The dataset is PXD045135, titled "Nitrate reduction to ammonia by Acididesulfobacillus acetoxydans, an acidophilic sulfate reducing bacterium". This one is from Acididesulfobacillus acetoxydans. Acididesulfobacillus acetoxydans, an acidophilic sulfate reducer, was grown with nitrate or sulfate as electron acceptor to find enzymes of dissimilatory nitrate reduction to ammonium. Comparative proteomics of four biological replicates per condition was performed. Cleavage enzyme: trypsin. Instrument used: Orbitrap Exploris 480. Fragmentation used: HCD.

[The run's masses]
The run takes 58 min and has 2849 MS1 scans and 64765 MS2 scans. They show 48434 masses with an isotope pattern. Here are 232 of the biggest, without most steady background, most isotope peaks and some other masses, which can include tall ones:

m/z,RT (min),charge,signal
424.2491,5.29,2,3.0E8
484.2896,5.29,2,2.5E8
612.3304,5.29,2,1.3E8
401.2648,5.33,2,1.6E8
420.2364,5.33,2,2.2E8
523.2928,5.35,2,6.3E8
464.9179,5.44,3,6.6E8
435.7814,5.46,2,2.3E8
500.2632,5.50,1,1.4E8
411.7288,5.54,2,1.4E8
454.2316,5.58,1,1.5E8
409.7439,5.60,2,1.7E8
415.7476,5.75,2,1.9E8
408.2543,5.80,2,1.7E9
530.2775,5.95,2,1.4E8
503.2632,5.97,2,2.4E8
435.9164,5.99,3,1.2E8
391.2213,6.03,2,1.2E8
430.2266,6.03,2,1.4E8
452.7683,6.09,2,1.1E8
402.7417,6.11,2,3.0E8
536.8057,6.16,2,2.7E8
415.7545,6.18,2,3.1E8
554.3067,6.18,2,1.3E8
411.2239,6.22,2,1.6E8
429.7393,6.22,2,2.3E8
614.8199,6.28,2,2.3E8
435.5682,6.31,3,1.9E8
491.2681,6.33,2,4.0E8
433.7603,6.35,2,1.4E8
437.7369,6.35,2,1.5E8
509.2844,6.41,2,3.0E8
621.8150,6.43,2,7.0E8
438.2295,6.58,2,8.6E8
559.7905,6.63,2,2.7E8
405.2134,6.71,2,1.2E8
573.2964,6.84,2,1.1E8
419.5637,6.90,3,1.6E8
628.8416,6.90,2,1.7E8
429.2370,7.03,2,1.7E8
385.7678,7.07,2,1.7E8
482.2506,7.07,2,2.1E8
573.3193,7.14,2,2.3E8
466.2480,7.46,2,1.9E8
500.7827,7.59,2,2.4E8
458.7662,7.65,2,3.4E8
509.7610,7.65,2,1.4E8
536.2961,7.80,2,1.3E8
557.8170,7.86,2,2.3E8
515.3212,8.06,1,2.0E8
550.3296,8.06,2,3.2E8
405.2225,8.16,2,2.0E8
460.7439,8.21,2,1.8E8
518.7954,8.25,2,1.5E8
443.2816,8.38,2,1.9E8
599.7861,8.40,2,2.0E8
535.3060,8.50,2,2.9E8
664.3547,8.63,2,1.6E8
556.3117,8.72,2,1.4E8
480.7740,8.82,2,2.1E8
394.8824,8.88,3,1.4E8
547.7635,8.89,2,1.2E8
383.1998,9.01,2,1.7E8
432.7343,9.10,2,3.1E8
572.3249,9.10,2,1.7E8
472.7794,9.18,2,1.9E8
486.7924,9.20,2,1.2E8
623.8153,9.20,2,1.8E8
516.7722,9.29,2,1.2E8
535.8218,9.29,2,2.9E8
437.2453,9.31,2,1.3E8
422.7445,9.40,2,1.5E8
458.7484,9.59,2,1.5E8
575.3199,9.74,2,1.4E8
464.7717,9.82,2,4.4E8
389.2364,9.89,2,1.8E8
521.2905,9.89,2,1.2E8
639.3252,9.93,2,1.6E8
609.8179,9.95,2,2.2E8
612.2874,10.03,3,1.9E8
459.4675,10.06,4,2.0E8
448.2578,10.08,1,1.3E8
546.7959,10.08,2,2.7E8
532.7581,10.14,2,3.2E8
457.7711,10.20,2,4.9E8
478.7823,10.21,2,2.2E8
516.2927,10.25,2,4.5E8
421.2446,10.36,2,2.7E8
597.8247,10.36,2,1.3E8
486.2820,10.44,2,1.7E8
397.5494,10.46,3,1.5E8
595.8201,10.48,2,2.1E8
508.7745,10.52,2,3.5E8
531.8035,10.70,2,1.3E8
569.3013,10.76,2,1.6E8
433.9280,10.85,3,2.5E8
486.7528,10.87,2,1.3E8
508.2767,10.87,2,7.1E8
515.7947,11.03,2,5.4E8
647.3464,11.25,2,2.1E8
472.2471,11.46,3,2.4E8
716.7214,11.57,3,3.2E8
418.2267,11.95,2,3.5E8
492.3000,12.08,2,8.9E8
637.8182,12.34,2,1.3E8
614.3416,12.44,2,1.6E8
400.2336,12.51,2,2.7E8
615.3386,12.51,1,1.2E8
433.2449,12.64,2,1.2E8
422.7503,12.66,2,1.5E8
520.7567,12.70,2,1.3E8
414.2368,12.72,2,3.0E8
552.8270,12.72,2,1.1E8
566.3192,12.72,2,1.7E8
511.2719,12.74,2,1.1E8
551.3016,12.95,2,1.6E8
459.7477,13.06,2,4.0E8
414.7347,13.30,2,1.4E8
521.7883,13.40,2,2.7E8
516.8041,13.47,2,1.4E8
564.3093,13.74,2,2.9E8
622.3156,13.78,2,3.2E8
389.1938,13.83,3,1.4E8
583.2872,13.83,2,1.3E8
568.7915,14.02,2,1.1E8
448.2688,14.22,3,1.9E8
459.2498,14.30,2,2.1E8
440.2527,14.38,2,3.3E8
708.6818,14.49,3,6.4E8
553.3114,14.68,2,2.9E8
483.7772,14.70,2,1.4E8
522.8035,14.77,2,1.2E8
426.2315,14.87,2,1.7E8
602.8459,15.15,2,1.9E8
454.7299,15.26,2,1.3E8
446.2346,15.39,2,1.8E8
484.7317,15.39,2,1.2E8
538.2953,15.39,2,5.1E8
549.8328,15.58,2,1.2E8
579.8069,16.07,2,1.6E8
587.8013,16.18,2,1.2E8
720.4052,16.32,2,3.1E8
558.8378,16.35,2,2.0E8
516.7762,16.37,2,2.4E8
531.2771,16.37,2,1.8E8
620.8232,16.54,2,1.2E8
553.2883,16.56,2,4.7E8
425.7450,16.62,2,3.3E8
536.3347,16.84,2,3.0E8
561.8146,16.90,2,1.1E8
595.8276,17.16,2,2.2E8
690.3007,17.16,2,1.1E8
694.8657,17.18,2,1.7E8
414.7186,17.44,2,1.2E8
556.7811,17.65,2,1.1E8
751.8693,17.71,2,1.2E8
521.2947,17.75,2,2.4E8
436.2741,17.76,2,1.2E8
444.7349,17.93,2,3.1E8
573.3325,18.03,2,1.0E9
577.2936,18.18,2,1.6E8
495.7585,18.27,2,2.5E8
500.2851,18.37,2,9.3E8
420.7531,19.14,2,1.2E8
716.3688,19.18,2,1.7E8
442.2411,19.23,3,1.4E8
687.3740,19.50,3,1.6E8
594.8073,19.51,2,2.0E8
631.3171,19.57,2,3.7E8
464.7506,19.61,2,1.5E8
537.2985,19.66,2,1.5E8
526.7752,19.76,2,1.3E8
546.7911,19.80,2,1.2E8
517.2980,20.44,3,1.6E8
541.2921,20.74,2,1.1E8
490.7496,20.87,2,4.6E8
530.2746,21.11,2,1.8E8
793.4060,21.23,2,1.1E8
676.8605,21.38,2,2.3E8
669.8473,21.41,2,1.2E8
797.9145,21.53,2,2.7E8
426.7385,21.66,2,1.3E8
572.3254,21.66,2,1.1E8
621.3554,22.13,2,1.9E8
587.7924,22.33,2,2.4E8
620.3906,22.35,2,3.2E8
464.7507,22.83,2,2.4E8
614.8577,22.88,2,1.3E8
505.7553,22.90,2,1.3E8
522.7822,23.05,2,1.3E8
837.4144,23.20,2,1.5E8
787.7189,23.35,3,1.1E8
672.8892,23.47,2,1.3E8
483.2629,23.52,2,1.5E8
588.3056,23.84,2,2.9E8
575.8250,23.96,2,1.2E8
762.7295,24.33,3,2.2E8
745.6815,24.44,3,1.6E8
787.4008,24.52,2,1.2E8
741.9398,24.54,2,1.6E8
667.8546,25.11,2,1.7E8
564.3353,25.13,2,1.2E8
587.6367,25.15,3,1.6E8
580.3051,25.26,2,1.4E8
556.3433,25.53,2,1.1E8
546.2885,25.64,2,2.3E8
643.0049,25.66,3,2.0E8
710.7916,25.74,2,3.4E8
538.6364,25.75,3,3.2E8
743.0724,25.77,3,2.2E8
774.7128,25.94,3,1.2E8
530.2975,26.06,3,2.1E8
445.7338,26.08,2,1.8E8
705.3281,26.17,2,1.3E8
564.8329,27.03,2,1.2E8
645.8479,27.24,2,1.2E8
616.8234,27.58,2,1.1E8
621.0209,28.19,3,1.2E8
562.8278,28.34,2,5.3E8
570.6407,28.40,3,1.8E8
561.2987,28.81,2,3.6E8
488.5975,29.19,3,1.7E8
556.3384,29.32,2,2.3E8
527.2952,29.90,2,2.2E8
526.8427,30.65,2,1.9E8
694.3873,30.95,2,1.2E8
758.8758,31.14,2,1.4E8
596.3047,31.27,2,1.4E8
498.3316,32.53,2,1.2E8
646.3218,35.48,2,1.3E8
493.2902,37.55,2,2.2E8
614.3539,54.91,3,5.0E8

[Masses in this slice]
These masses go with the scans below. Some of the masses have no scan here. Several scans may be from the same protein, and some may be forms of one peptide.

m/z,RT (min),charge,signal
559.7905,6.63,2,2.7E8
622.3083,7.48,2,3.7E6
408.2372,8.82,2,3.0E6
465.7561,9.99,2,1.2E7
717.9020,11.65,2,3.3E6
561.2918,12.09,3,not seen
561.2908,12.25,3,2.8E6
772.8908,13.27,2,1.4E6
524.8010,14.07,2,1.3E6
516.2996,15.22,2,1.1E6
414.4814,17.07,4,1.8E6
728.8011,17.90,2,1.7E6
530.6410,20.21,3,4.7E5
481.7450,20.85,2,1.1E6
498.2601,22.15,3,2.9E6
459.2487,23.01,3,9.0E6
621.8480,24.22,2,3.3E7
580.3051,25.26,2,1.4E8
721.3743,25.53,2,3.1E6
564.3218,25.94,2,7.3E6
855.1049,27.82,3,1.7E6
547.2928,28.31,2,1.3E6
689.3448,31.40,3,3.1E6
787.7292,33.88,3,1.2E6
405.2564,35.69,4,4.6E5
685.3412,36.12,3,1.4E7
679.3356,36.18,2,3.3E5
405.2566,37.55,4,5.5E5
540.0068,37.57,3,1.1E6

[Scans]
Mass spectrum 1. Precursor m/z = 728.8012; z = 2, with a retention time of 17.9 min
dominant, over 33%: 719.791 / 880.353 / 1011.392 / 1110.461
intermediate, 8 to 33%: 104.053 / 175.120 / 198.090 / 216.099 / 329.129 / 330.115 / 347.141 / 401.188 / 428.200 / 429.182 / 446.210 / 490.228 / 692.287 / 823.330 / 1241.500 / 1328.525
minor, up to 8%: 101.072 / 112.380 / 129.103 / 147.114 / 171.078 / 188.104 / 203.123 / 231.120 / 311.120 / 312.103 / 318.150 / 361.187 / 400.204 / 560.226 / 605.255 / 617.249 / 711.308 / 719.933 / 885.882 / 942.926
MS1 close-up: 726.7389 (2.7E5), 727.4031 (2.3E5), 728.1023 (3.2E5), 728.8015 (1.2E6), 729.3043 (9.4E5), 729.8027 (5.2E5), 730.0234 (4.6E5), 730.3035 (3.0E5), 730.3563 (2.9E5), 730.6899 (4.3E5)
Peptide: QSMVMGMSDEGER
Confidence: 99%
Other contenders: none found
Protein: Major facilitator super MFS 1 (DEACI_2401, A0A8S0VX97)
Annotation: 101.072 is a1, 104.053 is immonium M, 175.120 is y1, 188.104 is a2, 198.090 is b2-H2O, 216.099 is b2, 318.150 is internal-SMV, 329.129 is b3-H2O, 330.115 is b3-NH3, 347.141 is b3, 361.187 is y3, 428.200 is b4-H2O, 429.182 is b4-NH3, 446.210 is b4, 490.228 is y4, 560.226 is b5-NH3, 605.255 is y5, 617.249 is b6-NH3, 692.287 is y6, 719.791 is parent-H2O 2+, 823.330 is y7, 880.353 is y8, 1011.392 is y9, 1110.461 is y10, 1241.500 is y11, 1328.525 is y12

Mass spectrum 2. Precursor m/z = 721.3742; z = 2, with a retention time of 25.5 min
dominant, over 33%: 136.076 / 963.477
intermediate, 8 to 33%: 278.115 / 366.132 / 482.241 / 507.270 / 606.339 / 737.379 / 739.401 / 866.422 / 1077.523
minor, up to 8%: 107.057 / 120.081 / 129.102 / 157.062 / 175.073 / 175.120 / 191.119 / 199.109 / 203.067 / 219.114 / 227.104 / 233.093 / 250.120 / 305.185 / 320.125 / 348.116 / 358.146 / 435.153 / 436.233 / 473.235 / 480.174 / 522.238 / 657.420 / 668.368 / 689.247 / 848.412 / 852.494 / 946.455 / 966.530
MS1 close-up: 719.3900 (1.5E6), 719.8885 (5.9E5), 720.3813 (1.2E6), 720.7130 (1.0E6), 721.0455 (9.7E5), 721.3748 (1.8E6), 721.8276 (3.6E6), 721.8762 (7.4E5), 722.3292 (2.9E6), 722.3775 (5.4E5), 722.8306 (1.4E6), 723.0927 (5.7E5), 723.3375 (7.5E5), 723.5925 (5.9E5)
Peptide: AFEQNIATYVGTK
Confidence: 99%
Other contenders: none found
Protein: DegT/DnrJ/EryC1/StrS aminotransferase family (DEACI_2080, A0A8S0W5I1)
Annotation: 120.081 is immonium F, 129.102 is y1-H2O, 136.076 is immonium Y, 191.119 is a2, 219.114 is b2, 305.185 is y3, 668.368 is y6, 739.401 is y7, 852.494 is y8, 966.530 is y9
Probable co-eluting peptide: SDYNPEMVANFR [z=2] - 175.120 is y1, 203.067 is b2, 366.132 is b3, 436.233 is y3, 480.174 is b4, 507.270 is y4, 606.339 is y5, 737.379 is y6, 866.422 is y7, 963.477 is y8, 1077.523 is y9

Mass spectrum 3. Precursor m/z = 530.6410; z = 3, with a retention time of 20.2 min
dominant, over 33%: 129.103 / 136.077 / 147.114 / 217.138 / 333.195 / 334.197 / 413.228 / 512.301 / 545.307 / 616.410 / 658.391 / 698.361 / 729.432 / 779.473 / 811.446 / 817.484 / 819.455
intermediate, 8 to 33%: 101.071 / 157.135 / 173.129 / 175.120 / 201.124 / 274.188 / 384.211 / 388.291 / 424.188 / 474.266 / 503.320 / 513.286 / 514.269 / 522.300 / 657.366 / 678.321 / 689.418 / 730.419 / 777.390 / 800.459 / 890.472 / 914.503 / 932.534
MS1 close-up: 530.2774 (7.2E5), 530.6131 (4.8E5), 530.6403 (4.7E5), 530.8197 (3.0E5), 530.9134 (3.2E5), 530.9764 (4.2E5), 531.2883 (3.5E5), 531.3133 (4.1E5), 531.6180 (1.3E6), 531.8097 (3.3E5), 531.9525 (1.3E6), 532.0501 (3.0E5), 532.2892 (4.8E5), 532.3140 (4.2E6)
Peptide: RQQVADLYIDKLK
Confidence: 99%
Other contenders: none found
Protein: DegT/DnrJ/EryC1/StrS aminotransferase family (DEACI_2080, A0A8S0W5I1)
Annotation: 101.071 is immonium Q, 129.103 is y1-H2O, 136.077 is immonium Y, 147.114 is y1, 388.291 is y3, 413.228 is b3, 503.320 is y4, 512.301 is b4, 616.410 is y5, 698.361 is b6, 779.473 is y6, 811.446 is b7
Probable co-eluting peptide: GAM[Oxidation]SLAQGGAALANNVK [z=3] - 474.266 is y4, 545.307 is y5, 658.391 is y6, 729.432 is y7

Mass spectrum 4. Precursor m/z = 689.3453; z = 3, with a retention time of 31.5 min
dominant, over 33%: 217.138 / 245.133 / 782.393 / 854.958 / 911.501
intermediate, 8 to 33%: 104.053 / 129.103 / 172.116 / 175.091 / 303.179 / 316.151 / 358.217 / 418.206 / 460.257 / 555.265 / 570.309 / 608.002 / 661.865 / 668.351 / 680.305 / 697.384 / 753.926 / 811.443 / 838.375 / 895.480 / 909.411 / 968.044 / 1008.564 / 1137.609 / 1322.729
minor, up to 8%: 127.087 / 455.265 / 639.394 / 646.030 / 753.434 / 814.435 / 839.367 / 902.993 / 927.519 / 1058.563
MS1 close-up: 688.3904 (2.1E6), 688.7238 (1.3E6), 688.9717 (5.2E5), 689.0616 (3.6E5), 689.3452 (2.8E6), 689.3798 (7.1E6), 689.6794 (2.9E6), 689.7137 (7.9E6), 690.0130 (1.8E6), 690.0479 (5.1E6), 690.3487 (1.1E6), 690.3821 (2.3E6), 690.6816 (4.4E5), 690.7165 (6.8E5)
Peptide: AMPPFIAINTTAGTGSEMTR
Confidence: 60%
Other contenders: none found
Protein: 1,3-propanediol dehydrogenase (DEACI_0773, A0A8S0VVU0), if the peptide is right
Annotation: 104.053 is immonium M, 175.091 is a2, 680.305 is y6, 838.375 is y8, 909.411 is y9

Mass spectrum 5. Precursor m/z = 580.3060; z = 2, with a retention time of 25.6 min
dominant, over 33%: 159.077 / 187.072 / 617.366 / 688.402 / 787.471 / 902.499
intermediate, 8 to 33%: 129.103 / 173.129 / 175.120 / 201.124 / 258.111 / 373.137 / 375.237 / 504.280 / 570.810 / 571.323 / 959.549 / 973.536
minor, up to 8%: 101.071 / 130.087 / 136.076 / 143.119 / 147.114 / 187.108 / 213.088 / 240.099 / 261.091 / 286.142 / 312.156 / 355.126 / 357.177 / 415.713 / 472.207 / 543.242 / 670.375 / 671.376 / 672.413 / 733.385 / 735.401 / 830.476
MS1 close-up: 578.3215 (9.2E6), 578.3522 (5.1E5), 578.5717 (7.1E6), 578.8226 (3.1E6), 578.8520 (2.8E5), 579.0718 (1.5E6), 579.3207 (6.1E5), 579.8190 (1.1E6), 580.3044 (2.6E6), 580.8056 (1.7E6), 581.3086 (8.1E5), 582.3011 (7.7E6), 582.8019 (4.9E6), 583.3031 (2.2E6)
Peptide: DAADVAIESIR
Confidence: 99%
Other contenders: none found
Protein: 1,3-propanediol dehydrogenase (DEACI_0773, A0A8S0VVU0)
Annotation: 159.077 is a2, 173.129 is internal-SI-CO, 175.120 is y1, 187.072 is b2, 201.124 is internal-SI, 240.099 is b3-H2O, 258.111 is b3, 286.142 is internal-ADV, 355.126 is b4-H2O, 357.177 is internal-AADV, 373.137 is b4, 375.237 is y3, 472.207 is b5, 504.280 is y4, 543.242 is b6, 617.366 is y5, 671.376 is y6-NH3, 688.402 is y6, 787.471 is y7, 902.499 is y8, 973.536 is y9

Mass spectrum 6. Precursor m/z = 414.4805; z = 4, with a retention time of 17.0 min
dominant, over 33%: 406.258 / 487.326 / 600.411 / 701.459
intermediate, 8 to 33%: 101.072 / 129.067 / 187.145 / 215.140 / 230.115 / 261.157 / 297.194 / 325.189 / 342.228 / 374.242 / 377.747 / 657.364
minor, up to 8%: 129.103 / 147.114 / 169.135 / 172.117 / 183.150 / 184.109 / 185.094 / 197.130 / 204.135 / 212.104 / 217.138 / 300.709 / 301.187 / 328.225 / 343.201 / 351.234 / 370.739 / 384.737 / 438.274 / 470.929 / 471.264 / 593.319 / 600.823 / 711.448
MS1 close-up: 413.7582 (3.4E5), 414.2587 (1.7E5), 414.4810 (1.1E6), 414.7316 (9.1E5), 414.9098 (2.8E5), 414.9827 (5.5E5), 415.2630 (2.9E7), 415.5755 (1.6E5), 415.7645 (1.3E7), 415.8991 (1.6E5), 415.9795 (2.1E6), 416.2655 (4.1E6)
Peptide: MIPLARPDITDREK
Confidence: 90%
Other contenders: none found
Protein: DegT/DnrJ/EryC1/StrS aminotransferase family (DEACI_2080, A0A8S0W5I1)
Annotation: 129.103 is y1-H2O, 147.114 is y1, 217.138 is a2, 470.929 is y12 3+, 471.264 is y12 3+ isotope, 600.823 is y10 2+, 657.364 is y11 2+
Probable co-eluting peptide: GATILLGGK [z=2] - 129.067 is b2, 204.135 is y2, 230.115 is b3, 261.157 is y3, 374.242 is y4, 487.326 is y5, 600.411 is y6, 701.459 is y7

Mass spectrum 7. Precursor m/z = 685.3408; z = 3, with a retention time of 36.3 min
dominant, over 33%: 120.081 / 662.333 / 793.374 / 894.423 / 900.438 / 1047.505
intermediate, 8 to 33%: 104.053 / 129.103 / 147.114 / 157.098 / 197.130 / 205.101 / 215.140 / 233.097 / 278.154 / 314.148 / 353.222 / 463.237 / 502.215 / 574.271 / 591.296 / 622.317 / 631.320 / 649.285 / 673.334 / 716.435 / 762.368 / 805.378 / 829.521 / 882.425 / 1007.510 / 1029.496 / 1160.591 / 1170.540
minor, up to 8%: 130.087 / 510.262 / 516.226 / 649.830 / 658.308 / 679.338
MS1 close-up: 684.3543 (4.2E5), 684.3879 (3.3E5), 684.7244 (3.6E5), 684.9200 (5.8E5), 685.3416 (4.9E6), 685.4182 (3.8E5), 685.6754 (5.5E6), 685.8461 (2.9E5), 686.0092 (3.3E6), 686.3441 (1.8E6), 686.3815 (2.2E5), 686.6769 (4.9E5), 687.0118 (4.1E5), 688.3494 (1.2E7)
Peptide: ELGVKEEDFLTMAQNAMK
Confidence: 99%
Other contenders: none found
Protein: 1,3-propanediol dehydrogenase (DEACI_0773, A0A8S0VVU0)
Annotation: 104.053 is immonium M, 120.081 is immonium F, 129.103 is y1-H2O, 130.087 is y1-NH3, 147.114 is y1, 157.098 is internal-GV, 205.101 is internal-TM-CO, 215.140 is a2, 233.097 is internal-TM, 278.154 is y2, 314.148 is internal-AQN, 463.237 is y4, 502.215 is internal-KEED, 574.271 is y5-NH3, 591.296 is y5, 622.317 is b11-H2O 2+, 631.320 is b11 2+, 662.333 is y6, 679.338 is parent-H2O 3+, 793.374 is y7, 882.425 is b8-H2O, 894.423 is y8, 900.438 is b8, 1007.510 is y9, 1029.496 is b9-H2O, 1047.505 is b9, 1160.591 is b10

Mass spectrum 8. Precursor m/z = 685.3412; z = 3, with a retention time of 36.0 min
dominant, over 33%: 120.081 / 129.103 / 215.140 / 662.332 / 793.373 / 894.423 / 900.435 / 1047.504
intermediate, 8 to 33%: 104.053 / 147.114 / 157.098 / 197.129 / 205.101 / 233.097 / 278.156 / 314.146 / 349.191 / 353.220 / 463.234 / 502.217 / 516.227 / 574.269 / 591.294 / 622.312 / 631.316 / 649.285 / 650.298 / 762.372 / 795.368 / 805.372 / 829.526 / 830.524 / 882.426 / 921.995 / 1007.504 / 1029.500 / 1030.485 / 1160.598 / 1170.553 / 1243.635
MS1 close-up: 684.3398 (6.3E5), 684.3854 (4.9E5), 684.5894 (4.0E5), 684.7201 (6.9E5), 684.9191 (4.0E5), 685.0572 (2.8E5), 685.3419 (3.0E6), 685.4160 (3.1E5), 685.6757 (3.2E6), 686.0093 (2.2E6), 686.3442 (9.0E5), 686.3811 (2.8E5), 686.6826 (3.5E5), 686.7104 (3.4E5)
The same precursor as scan 7 and at about the same time. Shared peaks include that scan's y1, y2, y4, y5, y6, y7, y8 and y9.
Peptide: ELGVKEEDFLTMAQNAMK
Confidence: 99%
Other contenders: none found
Protein: 1,3-propanediol dehydrogenase (DEACI_0773, A0A8S0VVU0)
Annotation: 104.053 is immonium M, 120.081 is immonium F, 129.103 is y1-H2O, 147.114 is y1, 157.098 is internal-GV, 205.101 is internal-TM-CO, 215.140 is a2, 233.097 is internal-TM, 278.156 is y2, 314.146 is internal-AQN, 349.191 is y3, 463.234 is y4, 502.217 is internal-KEED, 574.269 is y5-NH3, 591.294 is y5, 622.312 is b11-H2O 2+, 631.316 is b11 2+, 662.332 is y6, 793.373 is y7, 882.426 is b8-H2O, 894.423 is y8, 900.435 is b8, 1007.504 is y9, 1029.500 is b9-H2O, 1030.485 is b9-NH3, 1047.504 is b9, 1160.598 is b10, 1243.635 is b11-H2O

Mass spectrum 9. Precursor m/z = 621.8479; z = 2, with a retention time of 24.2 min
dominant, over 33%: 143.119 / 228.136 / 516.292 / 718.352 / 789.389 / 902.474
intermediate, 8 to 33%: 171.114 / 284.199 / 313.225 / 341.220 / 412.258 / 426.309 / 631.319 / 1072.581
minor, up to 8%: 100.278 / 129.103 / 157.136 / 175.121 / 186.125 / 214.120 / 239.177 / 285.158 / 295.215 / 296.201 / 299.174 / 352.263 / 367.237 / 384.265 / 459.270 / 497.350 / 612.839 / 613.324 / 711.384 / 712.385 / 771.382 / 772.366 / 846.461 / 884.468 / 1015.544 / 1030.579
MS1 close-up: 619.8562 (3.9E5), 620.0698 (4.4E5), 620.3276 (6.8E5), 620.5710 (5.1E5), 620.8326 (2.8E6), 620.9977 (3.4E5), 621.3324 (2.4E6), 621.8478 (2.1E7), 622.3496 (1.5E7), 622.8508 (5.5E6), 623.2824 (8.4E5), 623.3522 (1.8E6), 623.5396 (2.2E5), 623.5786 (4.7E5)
Peptide: GIGILASN[Deamidated]GGNIR
Confidence: 99%
Other contenders: none found
Protein: 1,3-propanediol dehydrogenase (DEACI_0773, A0A8S0VVU0)
Annotation: 143.119 is a2, 171.114 is b2, 175.121 is y1, 228.136 is b3, 284.199 is internal-IGI, 285.158 is internal-GNI, 313.225 is a4, 341.220 is b4, 459.270 is y4, 516.292 is y5, 612.839 is parent-H2O 2+, 631.319 is y6, 718.352 is y7, 771.382 is y8-H2O, 772.366 is y8-NH3, 789.389 is y8, 884.468 is y9-H2O, 902.474 is y9, 1072.581 is y11

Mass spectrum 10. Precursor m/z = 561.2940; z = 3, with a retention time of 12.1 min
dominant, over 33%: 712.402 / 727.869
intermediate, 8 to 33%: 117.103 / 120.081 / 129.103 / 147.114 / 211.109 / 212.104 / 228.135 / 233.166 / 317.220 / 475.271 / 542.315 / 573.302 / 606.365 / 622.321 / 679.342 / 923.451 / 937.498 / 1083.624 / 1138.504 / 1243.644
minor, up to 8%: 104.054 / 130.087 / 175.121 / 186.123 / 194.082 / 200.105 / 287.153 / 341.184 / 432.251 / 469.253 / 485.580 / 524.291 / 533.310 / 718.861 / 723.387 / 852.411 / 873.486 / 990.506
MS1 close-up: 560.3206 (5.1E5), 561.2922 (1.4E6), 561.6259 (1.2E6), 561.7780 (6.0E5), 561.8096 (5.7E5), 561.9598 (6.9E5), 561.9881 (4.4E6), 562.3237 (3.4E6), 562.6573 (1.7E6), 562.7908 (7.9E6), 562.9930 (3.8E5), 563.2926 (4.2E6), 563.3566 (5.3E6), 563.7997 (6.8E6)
Peptide: VQPNPTDRNVEDGLK
Confidence: 90%
Other contenders: none found
Protein: 1,3-propanediol dehydrogenase (DEACI_0773, A0A8S0VVU0)
Annotation: 129.103 is y1-H2O, 130.087 is y1-NH3, 147.114 is y1, 211.109 is b2-NH3, 212.104 is internal-PN, 228.135 is b2, 317.220 is y3, 432.251 is y4, 485.580 is y13 3+, 622.321 is y11 2+, 679.342 is y12 2+, 718.861 is y13-H2O 2+, 727.869 is y13 2+, 1243.644 is y11

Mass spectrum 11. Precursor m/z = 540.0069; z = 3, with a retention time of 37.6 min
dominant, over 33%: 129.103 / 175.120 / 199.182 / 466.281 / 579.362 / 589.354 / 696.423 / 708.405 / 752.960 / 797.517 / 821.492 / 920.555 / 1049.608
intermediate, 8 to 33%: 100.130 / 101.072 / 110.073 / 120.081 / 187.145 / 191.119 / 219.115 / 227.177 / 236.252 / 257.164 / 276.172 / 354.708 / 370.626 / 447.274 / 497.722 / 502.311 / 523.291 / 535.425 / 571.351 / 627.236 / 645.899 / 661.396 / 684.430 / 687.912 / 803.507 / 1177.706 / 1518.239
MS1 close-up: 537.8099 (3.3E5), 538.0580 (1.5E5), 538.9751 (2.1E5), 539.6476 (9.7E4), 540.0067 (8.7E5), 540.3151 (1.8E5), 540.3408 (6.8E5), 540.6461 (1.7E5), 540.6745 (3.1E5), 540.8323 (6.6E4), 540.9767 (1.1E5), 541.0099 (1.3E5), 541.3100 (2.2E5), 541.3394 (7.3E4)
Peptide: ILTLKEVIELYKR
Confidence: 99%
Other contenders: none found
Protein: 1,3-propanediol dehydrogenase (DEACI_0773, A0A8S0VVU0)
Annotation: 175.120 is y1, 199.182 is a2, 227.177 is b2, 354.708 is y5 2+, 466.281 is y3, 502.311 is y12 3+, 579.362 is y4, 589.354 is y9 2+, 645.899 is y10 2+, 687.912 is y11-NH3 2+, 696.423 is y11 2+, 708.405 is y5, 752.960 is y12 2+, 797.517 is b7, 821.492 is y6, 920.555 is y7, 1049.608 is y8, 1177.706 is y9

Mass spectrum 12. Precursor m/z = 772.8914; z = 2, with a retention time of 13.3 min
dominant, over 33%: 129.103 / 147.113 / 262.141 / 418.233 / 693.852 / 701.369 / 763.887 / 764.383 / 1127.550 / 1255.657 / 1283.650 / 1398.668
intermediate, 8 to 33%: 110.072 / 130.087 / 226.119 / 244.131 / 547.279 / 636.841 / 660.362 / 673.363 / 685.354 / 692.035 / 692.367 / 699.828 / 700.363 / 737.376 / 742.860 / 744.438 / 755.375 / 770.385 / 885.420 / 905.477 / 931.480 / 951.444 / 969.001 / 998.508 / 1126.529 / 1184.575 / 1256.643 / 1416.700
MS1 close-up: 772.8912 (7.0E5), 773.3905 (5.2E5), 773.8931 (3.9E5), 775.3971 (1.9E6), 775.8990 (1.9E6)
Peptide: ASNGGNIRDLEGVDK
Confidence: 99%
Other contenders: none found
Protein: 1,3-propanediol dehydrogenase (DEACI_0773, A0A8S0VVU0)
Annotation: 129.103 is y1-H2O, 130.087 is y1-NH3, 147.113 is y1, 244.131 is y2-H2O, 262.141 is y2, 418.233 is y4, 547.279 is y5, 636.841 is y12 2+, 660.362 is y6, 685.354 is y13-NH3 2+, 693.852 is y13 2+, 699.828 is b14 2+, 737.376 is y14 2+, 763.887 is parent-H2O 2+, 764.383 is parent-NH3 2+, 770.385 is b8, 885.420 is b9, 931.480 is y8, 998.508 is b10, 1127.550 is b11, 1184.575 is b12, 1255.657 is y12-NH3, 1283.650 is b13, 1398.668 is b14

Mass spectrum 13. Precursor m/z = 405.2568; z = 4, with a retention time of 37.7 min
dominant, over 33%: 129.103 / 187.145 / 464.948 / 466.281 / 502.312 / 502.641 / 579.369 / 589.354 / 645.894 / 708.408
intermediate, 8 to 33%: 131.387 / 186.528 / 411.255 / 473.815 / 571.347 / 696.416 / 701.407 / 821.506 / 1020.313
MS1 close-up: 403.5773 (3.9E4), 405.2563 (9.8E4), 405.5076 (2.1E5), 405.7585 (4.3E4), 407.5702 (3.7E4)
Same neutral mass as scan 11, in a different charge state and at about the same time. Shared peaks include that scan's y3, y4, y5, y6, y9 2+, y10 2+, y11 2+ and y12 3+.
Peptide: ILTLKEVIELYKR
Confidence: 99%
Other contenders: none found
Protein: 1,3-propanediol dehydrogenase (DEACI_0773, A0A8S0VVU0)
Annotation: 411.255 is y6 2+, 466.281 is y3, 502.312 is y12 3+, 579.369 is y4, 589.354 is y9 2+, 645.894 is y10 2+, 696.416 is y11 2+, 708.408 is y5, 821.506 is y6

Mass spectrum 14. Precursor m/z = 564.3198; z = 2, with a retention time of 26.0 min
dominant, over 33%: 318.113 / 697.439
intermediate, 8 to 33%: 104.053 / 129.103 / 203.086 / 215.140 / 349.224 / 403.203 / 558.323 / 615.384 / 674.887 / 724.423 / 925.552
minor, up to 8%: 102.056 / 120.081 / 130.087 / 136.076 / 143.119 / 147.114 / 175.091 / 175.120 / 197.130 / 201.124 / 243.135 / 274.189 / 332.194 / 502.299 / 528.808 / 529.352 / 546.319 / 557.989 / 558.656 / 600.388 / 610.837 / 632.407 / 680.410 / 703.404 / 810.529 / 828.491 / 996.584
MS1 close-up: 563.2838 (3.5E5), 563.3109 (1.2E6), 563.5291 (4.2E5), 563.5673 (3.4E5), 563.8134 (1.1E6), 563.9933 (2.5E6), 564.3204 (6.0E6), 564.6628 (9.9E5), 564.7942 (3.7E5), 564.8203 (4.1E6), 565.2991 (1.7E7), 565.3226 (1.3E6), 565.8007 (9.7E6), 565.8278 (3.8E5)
Peptide: MADIPAGALIR
Confidence: 99%
Other contenders: none found
Protein: Flagella basal body rod protein (DEACI_0244, A0A8S0WHV4)
Annotation: 104.053 is immonium M, 175.091 is a2, 175.120 is y1, 203.086 is b2, 318.113 is b3, 349.224 is y7 2+, 529.352 is y5, 600.388 is y6, 680.410 is y7-NH3, 697.439 is y7, 810.529 is y8, 925.552 is y9, 996.584 is y10

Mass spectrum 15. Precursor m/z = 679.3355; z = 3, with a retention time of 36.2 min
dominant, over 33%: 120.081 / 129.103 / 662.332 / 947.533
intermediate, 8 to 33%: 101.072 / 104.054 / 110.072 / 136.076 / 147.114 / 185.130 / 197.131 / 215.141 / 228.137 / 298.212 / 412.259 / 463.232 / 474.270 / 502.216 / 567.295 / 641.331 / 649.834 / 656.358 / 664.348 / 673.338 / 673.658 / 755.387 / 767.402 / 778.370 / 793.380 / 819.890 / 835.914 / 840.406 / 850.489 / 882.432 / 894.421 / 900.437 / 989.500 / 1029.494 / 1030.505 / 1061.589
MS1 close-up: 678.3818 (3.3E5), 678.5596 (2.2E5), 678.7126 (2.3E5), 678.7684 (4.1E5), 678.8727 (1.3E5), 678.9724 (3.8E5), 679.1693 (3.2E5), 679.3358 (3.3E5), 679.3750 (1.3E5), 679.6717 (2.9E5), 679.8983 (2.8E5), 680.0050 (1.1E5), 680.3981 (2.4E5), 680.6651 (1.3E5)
Peptide: ELGVKEE[Dehydrated]DFLTMAQNAMK
Confidence: 20%
Other contenders: ELGVKEEDFLT[Dehydrated]MAQNAMK (15%); ELGVKEED[Dehydrated]FLTMAQNAMK (15%); E[Dehydrated]LGVKEEDFLTMAQNAMK (10%)
Protein: 1,3-propanediol dehydrogenase (DEACI_0773, A0A8S0VVU0), if the peptide is right
Annotation (best match): 101.072 is immonium Q, 104.054 is immonium M, 120.081 is immonium F, 129.103 is y1-H2O, 147.114 is y1, 215.141 is a2, 463.232 is y4, 656.358 is b6, 662.332 is y6, 673.338 is parent-H2O 3+, 673.658 is parent-NH3 3+, 767.402 is b7, 778.370 is b14-H2O 2+, 793.380 is y7, 882.432 is b8, 894.421 is y8, 989.500 is y9-H2O, 1029.494 is b9, 1030.505 is b9 isotope

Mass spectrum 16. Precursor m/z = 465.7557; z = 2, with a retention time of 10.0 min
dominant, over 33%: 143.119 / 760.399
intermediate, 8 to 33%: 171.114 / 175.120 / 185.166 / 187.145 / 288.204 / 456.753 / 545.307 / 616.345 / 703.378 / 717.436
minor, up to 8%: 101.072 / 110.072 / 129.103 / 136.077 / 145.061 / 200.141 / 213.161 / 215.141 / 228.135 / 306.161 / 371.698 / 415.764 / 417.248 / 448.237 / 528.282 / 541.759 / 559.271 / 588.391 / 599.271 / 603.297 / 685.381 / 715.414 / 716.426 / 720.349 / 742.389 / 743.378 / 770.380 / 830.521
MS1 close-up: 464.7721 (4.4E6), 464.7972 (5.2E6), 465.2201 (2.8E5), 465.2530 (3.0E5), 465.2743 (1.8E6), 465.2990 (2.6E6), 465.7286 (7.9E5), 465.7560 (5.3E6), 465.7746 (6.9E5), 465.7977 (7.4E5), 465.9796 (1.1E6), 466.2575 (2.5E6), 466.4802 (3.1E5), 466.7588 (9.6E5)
Peptide: GIGSAQEIR
Confidence: 99%
Other contenders: none found
Protein: 1,3-propanediol dehydrogenase (DEACI_0773, A0A8S0VVU0)
Annotation: 101.072 is immonium Q, 143.119 is a2, 145.061 is internal-GS, 171.114 is b2, 175.120 is y1, 200.141 is a3, 228.135 is b3, 288.204 is y2, 371.698 is y7-H2O 2+, 417.248 is y3, 456.753 is parent-H2O 2+, 528.282 is y4-NH3, 545.307 is y4, 616.345 is y5, 703.378 is y6, 742.389 is y7-H2O, 743.378 is y7-NH3, 760.399 is y7

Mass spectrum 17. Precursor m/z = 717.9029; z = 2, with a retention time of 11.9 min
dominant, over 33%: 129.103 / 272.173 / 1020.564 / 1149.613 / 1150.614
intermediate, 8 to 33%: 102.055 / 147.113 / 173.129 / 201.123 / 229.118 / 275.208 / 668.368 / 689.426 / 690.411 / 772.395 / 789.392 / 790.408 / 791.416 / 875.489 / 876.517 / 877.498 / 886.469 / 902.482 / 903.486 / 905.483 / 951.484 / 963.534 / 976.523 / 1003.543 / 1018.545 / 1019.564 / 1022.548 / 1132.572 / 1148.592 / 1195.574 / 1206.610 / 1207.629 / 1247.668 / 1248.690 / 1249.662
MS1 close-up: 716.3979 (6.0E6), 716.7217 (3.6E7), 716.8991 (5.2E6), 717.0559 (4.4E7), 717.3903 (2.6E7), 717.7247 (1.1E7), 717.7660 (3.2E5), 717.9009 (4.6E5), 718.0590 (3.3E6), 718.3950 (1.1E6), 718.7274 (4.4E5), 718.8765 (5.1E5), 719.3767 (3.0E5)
Peptide: unknown

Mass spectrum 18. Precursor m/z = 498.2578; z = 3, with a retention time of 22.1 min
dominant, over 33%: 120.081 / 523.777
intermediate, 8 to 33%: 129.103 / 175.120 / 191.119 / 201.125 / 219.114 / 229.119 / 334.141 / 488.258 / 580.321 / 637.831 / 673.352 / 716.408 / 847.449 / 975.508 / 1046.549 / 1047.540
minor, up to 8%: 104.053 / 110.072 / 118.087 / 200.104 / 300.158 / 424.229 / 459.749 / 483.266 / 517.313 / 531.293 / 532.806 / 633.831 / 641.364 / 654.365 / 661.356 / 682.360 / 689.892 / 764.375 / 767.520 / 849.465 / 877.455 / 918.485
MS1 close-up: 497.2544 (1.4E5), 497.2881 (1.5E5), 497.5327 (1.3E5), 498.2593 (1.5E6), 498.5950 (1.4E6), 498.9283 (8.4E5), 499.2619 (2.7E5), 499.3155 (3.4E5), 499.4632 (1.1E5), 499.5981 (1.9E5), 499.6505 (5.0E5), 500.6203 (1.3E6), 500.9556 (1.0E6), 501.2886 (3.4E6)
Peptide: FADIAGAMGKNIER
Confidence: 99%
Other contenders: none found
Protein: 1,3-propanediol dehydrogenase (DEACI_0773, A0A8S0VVU0)
Annotation: 104.053 is immonium M, 120.081 is immonium F, 175.120 is y1, 191.119 is a2, 200.104 is internal-AGA, 201.125 is internal-DI-CO, 219.114 is b2, 229.119 is internal-DI, 300.158 is internal-ADI, 334.141 is b3, 424.229 is y7 2+, 459.749 is y8 2+, 488.258 is y9 2+, 523.777 is y10 2+, 531.293 is y4, 580.321 is y11 2+, 637.831 is y12 2+, 673.352 is y13 2+, 716.408 is y6, 847.449 is y7, 918.485 is y8, 975.508 is y9, 1046.549 is y10

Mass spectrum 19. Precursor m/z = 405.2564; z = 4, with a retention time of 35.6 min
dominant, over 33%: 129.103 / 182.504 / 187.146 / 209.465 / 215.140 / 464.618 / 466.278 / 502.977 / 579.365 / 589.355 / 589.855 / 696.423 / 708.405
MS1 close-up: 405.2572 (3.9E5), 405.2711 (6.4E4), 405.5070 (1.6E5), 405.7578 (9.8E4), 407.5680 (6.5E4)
Same precursor as scan 13, but 2 min earlier. Shared peaks include that scan's y3, y4, y5, y9 2+ and y11 2+.
Peptide: ILTLKEVIELYKR
Confidence: 90%
Other contenders: none found
Protein: 1,3-propanediol dehydrogenase (DEACI_0773, A0A8S0VVU0)
Annotation: 187.146 is internal-LT-CO, 215.140 is internal-LT, 464.618 is y11 3+, 466.278 is y3, 579.365 is y4, 589.355 is y9 2+, 696.423 is y11 2+, 708.405 is y5

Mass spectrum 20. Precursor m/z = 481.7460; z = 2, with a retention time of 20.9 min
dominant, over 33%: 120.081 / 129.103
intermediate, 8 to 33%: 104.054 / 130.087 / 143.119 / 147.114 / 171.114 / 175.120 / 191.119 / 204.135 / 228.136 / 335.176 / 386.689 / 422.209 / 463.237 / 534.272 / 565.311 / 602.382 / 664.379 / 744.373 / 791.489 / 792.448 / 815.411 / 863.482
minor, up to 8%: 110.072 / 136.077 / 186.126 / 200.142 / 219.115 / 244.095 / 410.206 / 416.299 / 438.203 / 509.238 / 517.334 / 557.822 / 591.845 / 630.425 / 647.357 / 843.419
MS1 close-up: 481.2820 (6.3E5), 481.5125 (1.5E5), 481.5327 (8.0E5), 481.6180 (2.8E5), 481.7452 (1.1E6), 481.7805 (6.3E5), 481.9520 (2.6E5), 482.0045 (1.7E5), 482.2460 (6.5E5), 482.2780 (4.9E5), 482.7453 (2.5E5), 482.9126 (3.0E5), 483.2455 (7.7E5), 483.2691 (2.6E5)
Peptide: FAD[Dehydrated]IAGAMGK
Confidence: 90%
Other contenders: none found
Protein: 1,3-propanediol dehydrogenase (DEACI_0773, A0A8S0VVU0)
Annotation: 104.054 is immonium M, 120.081 is immonium F, 129.103 is y1-H2O, 130.087 is y1-NH3, 147.114 is y1, 186.126 is y2-H2O, 191.119 is a2, 204.135 is y2, 219.115 is b2, 335.176 is y3, 463.237 is y5, 534.272 is y6, 647.357 is y7, 744.373 is y8, 815.411 is y9

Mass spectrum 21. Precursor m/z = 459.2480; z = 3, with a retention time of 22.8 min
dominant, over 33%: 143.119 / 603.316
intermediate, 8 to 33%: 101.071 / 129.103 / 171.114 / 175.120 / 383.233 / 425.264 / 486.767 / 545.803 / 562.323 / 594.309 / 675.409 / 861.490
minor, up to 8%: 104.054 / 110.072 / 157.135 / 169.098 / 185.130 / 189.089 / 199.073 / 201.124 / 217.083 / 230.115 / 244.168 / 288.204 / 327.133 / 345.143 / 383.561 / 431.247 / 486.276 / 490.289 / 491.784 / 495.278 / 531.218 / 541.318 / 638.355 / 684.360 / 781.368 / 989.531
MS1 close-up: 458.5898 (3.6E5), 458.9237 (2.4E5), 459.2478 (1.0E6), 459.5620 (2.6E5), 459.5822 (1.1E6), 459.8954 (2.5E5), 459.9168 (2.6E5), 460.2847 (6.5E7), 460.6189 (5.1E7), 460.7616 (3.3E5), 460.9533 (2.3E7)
Peptide: GIDTQWLHHIR
Confidence: 99%
Other contenders: none found
Protein: DegT/DnrJ/EryC1/StrS aminotransferase family (DEACI_2080, A0A8S0W5I1)
Annotation: 101.071 is immonium Q, 110.072 is immonium H, 143.119 is a2, 171.114 is b2, 175.120 is y1, 189.089 is internal-DT-CO, 199.073 is internal-DT-H2O, 217.083 is internal-DT, 230.115 is internal-TQ, 288.204 is y2, 327.133 is internal-DTQ-H2O, 345.143 is internal-DTQ, 425.264 is y3, 431.247 is y6 2+, 486.767 is y7-NH3 2+, 495.278 is y7 2+, 531.218 is internal-DTQW, 545.803 is y8 2+, 562.323 is y4, 594.309 is y9-H2O 2+, 603.316 is y9 2+, 675.409 is y5, 861.490 is y6

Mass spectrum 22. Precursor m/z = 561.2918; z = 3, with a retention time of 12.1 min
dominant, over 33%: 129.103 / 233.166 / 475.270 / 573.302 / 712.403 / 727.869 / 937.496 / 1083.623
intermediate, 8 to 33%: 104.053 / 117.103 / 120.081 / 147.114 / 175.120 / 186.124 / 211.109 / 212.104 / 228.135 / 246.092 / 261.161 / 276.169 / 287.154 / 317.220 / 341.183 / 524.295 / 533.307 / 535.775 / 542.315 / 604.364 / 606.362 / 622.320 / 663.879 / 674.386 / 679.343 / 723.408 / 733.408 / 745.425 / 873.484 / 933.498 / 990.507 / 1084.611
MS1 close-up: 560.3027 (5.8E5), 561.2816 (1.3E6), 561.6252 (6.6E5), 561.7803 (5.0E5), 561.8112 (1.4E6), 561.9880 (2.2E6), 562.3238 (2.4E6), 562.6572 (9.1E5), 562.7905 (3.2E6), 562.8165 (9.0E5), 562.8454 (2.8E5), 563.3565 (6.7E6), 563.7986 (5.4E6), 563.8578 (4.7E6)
Same precursor as scan 10 and at about the same time. Shared peaks include scan 10's b2, y1, y3, y11 2+, y12 2+ and y13 2+.
Peptide: VQPNPTDRNVEDGLK
Confidence: 90%
Other contenders: none found
Protein: 1,3-propanediol dehydrogenase (DEACI_0773, A0A8S0VVU0)
Annotation: 129.103 is y1-H2O, 147.114 is y1, 211.109 is b2-NH3, 228.135 is b2, 317.220 is y3, 622.320 is y11 2+, 679.343 is y12 2+, 727.869 is y13 2+
Probable co-eluting peptide: MGGMATQNALK [z=2] - 246.092 is b3, 674.386 is y6, 745.425 is y7, 990.507 is y10

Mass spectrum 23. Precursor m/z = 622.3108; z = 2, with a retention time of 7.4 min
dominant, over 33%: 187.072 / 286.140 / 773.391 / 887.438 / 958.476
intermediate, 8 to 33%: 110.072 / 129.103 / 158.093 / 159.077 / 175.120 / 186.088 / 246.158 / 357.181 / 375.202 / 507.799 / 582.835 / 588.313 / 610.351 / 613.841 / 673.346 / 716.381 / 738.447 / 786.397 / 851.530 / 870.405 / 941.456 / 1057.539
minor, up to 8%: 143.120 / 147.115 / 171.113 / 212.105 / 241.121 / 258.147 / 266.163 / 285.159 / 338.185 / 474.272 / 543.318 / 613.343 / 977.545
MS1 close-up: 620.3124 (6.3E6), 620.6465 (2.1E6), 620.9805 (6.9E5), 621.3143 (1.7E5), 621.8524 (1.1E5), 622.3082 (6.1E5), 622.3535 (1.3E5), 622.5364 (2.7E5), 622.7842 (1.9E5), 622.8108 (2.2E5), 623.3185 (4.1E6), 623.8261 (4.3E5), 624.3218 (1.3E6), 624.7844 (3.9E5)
Peptide: N[Deamidated]AVANGQNVEAR
Confidence: 95%
Other contenders: none found
Protein: 1,3-propanediol dehydrogenase (DEACI_0773, A0A8S0VVU0)
Annotation: 143.120 is internal-AV-CO, 158.093 is y1-NH3, 159.077 is a2, 171.113 is internal-AV, 175.120 is y1, 186.088 is internal-AN, 187.072 is b2, 246.158 is y2, 258.147 is a3, 285.159 is internal-VAN, 286.140 is b3, 357.181 is b4, 375.202 is y3, 474.272 is y4, 588.313 is y5, 716.381 is y6, 773.391 is y7, 870.405 is y8-NH3, 887.438 is y8, 941.456 is y9-NH3, 958.476 is y9, 1057.539 is y10

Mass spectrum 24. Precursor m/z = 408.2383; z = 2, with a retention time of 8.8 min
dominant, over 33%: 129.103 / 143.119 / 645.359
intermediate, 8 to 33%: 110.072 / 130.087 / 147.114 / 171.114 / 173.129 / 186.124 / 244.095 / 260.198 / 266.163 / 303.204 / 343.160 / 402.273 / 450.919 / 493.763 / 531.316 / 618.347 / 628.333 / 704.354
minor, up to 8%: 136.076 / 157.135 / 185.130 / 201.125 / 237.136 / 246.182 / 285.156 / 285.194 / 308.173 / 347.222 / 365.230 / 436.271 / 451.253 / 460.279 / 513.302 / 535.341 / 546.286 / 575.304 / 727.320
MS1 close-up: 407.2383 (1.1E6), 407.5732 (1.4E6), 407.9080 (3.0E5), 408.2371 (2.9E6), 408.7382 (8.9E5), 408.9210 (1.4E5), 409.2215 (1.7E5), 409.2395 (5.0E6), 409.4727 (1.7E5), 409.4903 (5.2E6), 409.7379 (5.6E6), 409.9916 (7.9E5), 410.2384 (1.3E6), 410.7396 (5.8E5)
Peptide: AVNEVGKV
Confidence: 99%
Other contenders: none found
Protein: Flagella basal body rod protein (DEACI_0244, A0A8S0WHV4)
Annotation: 143.119 is a2, 171.114 is b2, 186.124 is internal-GK, 244.095 is internal-NE, 246.182 is y2, 266.163 is y5 2+, 285.156 is b3, 285.194 is y3-H2O, 303.204 is y3, 343.160 is internal-VNE, 402.273 is y4, 513.302 is y5-H2O, 531.316 is y5, 628.333 is y6-NH3, 645.359 is y6

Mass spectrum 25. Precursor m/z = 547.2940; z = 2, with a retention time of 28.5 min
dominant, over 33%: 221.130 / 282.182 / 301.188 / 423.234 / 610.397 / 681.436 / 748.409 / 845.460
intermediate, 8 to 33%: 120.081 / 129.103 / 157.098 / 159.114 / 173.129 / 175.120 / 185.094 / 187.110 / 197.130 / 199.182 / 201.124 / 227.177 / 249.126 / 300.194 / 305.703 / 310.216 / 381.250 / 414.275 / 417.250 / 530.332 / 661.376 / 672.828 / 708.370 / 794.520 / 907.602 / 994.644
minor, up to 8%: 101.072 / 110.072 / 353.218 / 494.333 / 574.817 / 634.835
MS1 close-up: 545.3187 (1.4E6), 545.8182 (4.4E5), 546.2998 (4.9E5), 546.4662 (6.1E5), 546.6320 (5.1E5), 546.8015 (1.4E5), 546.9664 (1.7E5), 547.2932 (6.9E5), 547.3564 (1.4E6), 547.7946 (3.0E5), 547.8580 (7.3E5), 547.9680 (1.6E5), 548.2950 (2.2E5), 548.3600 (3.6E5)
Peptide: TFPSMLIER
Confidence: 99%
Other contenders: none found
Protein: Flagella basal body rod protein (DEACI_0244, A0A8S0WHV4)
Annotation: 120.081 is immonium F, 157.098 is internal-PS-CO, 175.120 is y1, 185.094 is internal-PS, 199.182 is internal-LI-CO, 221.130 is a2, 227.177 is internal-LI, 249.126 is b2, 417.250 is y3, 423.234 is y7 2+, 530.332 is y4, 661.376 is y5, 748.409 is y6, 845.460 is y7
Probable co-eluting peptide: VSLLAPVLPGK [z=2] - 187.110 is b2, 300.194 is b3, 301.188 is y3, 414.275 is y4, 610.397 is y6, 681.436 is y7, 794.520 is y8, 907.602 is y9, 994.644 is y10

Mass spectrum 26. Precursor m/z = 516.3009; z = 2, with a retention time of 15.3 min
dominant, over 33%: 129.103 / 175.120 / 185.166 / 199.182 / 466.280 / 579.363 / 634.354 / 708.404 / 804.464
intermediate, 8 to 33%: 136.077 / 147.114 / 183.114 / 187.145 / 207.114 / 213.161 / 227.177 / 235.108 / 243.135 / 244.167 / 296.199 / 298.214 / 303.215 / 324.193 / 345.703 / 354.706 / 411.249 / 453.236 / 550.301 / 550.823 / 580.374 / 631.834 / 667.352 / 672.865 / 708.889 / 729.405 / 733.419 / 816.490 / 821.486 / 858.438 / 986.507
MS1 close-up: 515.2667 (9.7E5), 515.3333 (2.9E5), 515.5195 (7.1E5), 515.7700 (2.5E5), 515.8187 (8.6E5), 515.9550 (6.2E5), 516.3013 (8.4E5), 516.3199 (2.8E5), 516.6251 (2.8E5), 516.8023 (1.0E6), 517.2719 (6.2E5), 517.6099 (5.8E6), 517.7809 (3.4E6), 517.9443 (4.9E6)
Relative to scan 19, this peptide measures about 586.41 Da lighter. The peaks in common include scan 19's y3, y4 and y5.
Peptide: [Glu->pyro-Glu]-EVIELYKR
Confidence: 75%
Other contenders: none found
Protein: 1,3-propanediol dehydrogenase (DEACI_0773, A0A8S0VVU0), if the peptide is right
Annotation: 136.077 is immonium Y, 175.120 is y1, 183.114 is a2, 185.166 is internal-VI-CO, 213.161 is internal-VI, 243.135 is internal-IE, 296.199 is a3, 303.215 is y2, 324.193 is b3, 345.703 is y5-H2O 2+, 354.706 is y5 2+, 411.249 is y6 2+, 453.236 is b4, 466.280 is y3, 579.363 is y4, 708.404 is y5, 804.464 is y6-NH3, 821.486 is y6

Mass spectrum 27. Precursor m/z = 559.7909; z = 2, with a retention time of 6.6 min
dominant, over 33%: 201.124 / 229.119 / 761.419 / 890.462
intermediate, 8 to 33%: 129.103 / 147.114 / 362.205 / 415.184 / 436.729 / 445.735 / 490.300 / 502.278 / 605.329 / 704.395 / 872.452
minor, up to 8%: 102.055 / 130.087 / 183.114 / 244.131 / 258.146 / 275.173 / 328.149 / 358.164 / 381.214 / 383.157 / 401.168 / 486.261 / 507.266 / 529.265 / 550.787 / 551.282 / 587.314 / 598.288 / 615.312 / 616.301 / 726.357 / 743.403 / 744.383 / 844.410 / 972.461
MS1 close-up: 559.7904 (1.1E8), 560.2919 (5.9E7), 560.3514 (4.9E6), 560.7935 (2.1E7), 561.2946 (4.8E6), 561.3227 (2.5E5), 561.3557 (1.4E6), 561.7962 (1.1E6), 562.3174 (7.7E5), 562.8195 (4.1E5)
Peptide: DLEGVDKSQK
Confidence: 99%
Other contenders: none found
Protein: 1,3-propanediol dehydrogenase (DEACI_0773, A0A8S0VVU0)
Annotation: 102.055 is immonium E, 129.103 is y1-H2O, 130.087 is y1-NH3, 147.114 is y1, 201.124 is a2, 229.119 is b2, 244.131 is internal-DK, 258.146 is y2-NH3, 275.173 is y2, 358.164 is b3, 362.205 is y3, 381.214 is y7 2+, 401.168 is internal-EGVD, 415.184 is b4, 436.729 is y8-H2O 2+, 445.735 is y8 2+, 490.300 is y4, 502.278 is y9 2+, 550.787 is parent-H2O 2+, 551.282 is parent-NH3 2+, 587.314 is y5-H2O, 605.329 is y5, 704.395 is y6, 743.403 is y7-H2O, 761.419 is y7, 844.410 is b8, 872.452 is y8-H2O, 890.462 is y8, 972.461 is b9

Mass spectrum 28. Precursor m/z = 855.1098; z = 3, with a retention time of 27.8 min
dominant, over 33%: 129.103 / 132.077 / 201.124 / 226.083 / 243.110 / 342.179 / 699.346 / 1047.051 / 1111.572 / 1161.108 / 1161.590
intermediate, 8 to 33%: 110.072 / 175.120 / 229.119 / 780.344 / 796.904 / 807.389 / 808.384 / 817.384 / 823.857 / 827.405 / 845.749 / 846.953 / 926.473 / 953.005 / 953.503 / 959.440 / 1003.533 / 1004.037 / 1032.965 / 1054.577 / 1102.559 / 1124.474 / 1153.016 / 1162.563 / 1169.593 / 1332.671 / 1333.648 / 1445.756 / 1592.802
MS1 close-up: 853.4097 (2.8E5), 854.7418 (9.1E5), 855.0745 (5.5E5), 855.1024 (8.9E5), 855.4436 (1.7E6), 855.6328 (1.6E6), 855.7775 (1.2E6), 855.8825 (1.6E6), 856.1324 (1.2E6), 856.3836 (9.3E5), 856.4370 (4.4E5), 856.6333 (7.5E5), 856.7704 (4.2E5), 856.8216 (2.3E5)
Peptide: NQVESTGGVVFLYDKVQPNPTDR
Confidence: 90%
Other contenders: none found
Protein: 1,3-propanediol dehydrogenase (DEACI_0773, A0A8S0VVU0)
Annotation: 175.120 is y1, 201.124 is internal-VE-CO, 226.083 is b2-NH3, 229.119 is internal-VE, 243.110 is b2, 342.179 is b3, 699.346 is y6, 796.904 is y13 2+, 827.405 is y7, 926.473 is y8, 953.005 is y17 2+, 953.503 is y17 2+ isotope, 1003.533 is y18 2+, 1004.037 is y18 2+ isotope, 1047.051 is y19 2+, 1054.577 is y9, 1102.559 is y20-H2O 2+, 1111.572 is y20 2+, 1161.108 is y21 2+, 1169.593 is y10, 1332.671 is y11, 1445.756 is y12, 1592.802 is y13

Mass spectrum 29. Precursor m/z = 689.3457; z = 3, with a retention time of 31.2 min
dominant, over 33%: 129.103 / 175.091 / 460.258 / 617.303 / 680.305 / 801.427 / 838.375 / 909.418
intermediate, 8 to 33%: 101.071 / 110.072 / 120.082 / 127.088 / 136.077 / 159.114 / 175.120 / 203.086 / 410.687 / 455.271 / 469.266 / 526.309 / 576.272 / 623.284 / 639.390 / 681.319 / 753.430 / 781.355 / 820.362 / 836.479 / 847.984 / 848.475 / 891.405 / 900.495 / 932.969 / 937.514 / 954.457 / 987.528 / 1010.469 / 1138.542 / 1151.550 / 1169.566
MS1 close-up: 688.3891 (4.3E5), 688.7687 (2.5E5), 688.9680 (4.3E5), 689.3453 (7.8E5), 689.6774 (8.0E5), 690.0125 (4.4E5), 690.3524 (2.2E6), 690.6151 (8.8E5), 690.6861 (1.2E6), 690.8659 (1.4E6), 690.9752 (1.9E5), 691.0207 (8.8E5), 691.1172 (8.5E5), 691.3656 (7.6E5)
Peptide: AMPPFIAINTTAGTGSEMTR
Confidence: 90%
Other contenders: none found
Protein: 1,3-propanediol dehydrogenase (DEACI_0773, A0A8S0VVU0)
Annotation: 120.082 is immonium F, 175.091 is a2, 175.120 is y1, 203.086 is b2, 410.687 is y8-H2O 2+, 455.271 is internal-PPFI, 526.309 is internal-PPFIA, 623.284 is y5, 639.390 is internal-PPFIAI, 680.305 is y6, 781.355 is y7, 820.362 is y8-H2O, 838.375 is y8, 891.405 is y9-H2O, 909.418 is y9, 937.514 is b9-H2O, 1010.469 is y10

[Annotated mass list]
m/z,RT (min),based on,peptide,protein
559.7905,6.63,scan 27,DLEGVDKSQK,"1,3-propanediol dehydrogenase (A0A8S0VVU0)"
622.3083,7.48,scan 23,N[Deamidated]AVANGQNVEAR,"1,3-propanediol dehydrogenase (A0A8S0VVU0)"
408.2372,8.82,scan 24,AVNEVGKV,Flagella basal body rod protein (A0A8S0WHV4)
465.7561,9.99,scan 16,GIGSAQEIR,"1,3-propanediol dehydrogenase (A0A8S0VVU0)"
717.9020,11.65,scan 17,unknown,-
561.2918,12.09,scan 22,VQPNPTDRNVEDGLK,"1,3-propanediol dehydrogenase (A0A8S0VVU0)"
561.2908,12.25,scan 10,VQPNPTDRNVEDGLK,"1,3-propanediol dehydrogenase (A0A8S0VVU0)"
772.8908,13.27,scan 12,ASNGGNIRDLEGVDK,"1,3-propanediol dehydrogenase (A0A8S0VVU0)"
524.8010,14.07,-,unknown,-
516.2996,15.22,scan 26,[Glu->pyro-Glu]-EVIELYKR (uncertain),"1,3-propanediol dehydrogenase (A0A8S0VVU0), if the peptide is right"
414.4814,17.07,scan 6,MIPLARPDITDREK,DegT/DnrJ/EryC1/StrS aminotransferase family (A0A8S0W5I1)
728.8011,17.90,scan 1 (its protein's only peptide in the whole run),QSMVMGMSDEGER,Major facilitator super MFS 1 (A0A8S0VX97) (rests on one peptide)
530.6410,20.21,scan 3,RQQVADLYIDKLK,DegT/DnrJ/EryC1/StrS aminotransferase family (A0A8S0W5I1)
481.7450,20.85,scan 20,FAD[Dehydrated]IAGAMGK,"1,3-propanediol dehydrogenase (A0A8S0VVU0)"
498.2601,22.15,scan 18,FADIAGAMGKNIER,"1,3-propanediol dehydrogenase (A0A8S0VVU0)"
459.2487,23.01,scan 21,GIDTQWLHHIR,DegT/DnrJ/EryC1/StrS aminotransferase family (A0A8S0W5I1)
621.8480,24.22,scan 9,GIGILASN[Deamidated]GGNIR,"1,3-propanediol dehydrogenase (A0A8S0VVU0)"
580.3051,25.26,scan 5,DAADVAIESIR,"1,3-propanediol dehydrogenase (A0A8S0VVU0)"
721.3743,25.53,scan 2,AFEQNIATYVGTK,DegT/DnrJ/EryC1/StrS aminotransferase family (A0A8S0W5I1)
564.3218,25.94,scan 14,MADIPAGALIR,Flagella basal body rod protein (A0A8S0WHV4)
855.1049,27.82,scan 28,NQVESTGGVVFLYDKVQPNPTDR,"1,3-propanediol dehydrogenase (A0A8S0VVU0)"
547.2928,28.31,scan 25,TFPSMLIER,Flagella basal body rod protein (A0A8S0WHV4)
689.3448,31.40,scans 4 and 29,AMPPFIAINTTAGTGSEMTR,"1,3-propanediol dehydrogenase (A0A8S0VVU0)"
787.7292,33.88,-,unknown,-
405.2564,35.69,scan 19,ILTLKEVIELYKR,"1,3-propanediol dehydrogenase (A0A8S0VVU0)"
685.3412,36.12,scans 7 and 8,ELGVKEEDFLTMAQNAMK,"1,3-propanediol dehydrogenase (A0A8S0VVU0)"
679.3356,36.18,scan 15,ELGVKEE[Dehydrated]DFLTMAQNAMK (only a guess),"1,3-propanediol dehydrogenase (A0A8S0VVU0), if the peptide is right"
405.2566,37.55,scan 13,ILTLKEVIELYKR,"1,3-propanediol dehydrogenase (A0A8S0VVU0)"
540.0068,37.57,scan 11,ILTLKEVIELYKR,"1,3-propanediol dehydrogenase (A0A8S0VVU0)"

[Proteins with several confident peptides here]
- Scans 2, 3, 6 and 21: 4 peptides of DegT/DnrJ/EryC1/StrS aminotransferase family (DEACI_2080, A0A8S0W5I1). These scans cover residues 1-14, 34-46, 210-220 and 249-261 of its 385 residues.
- Scans 5, 7, 8, 9, 10, 11, 12, 13, 16, 18, 19, 20, 22, 23, 27, 28 and 29: 13 peptides of 1,3-propanediol dehydrogenase (DEACI_0773, A0A8S0VVU0). These scans cover residues 19-27, 57-86, 110-152, 233-244, 304-317, 322-332, 346-363 and 373-385 of its 387 residues. Scans 4, 15 and 26 may belong here too.
- Scans 14, 24 and 25: 3 peptides of Flagella basal body rod protein (DEACI_0244, A0A8S0WHV4). These scans cover residues 43-51, 164-174 and 237-244 of its 244 residues.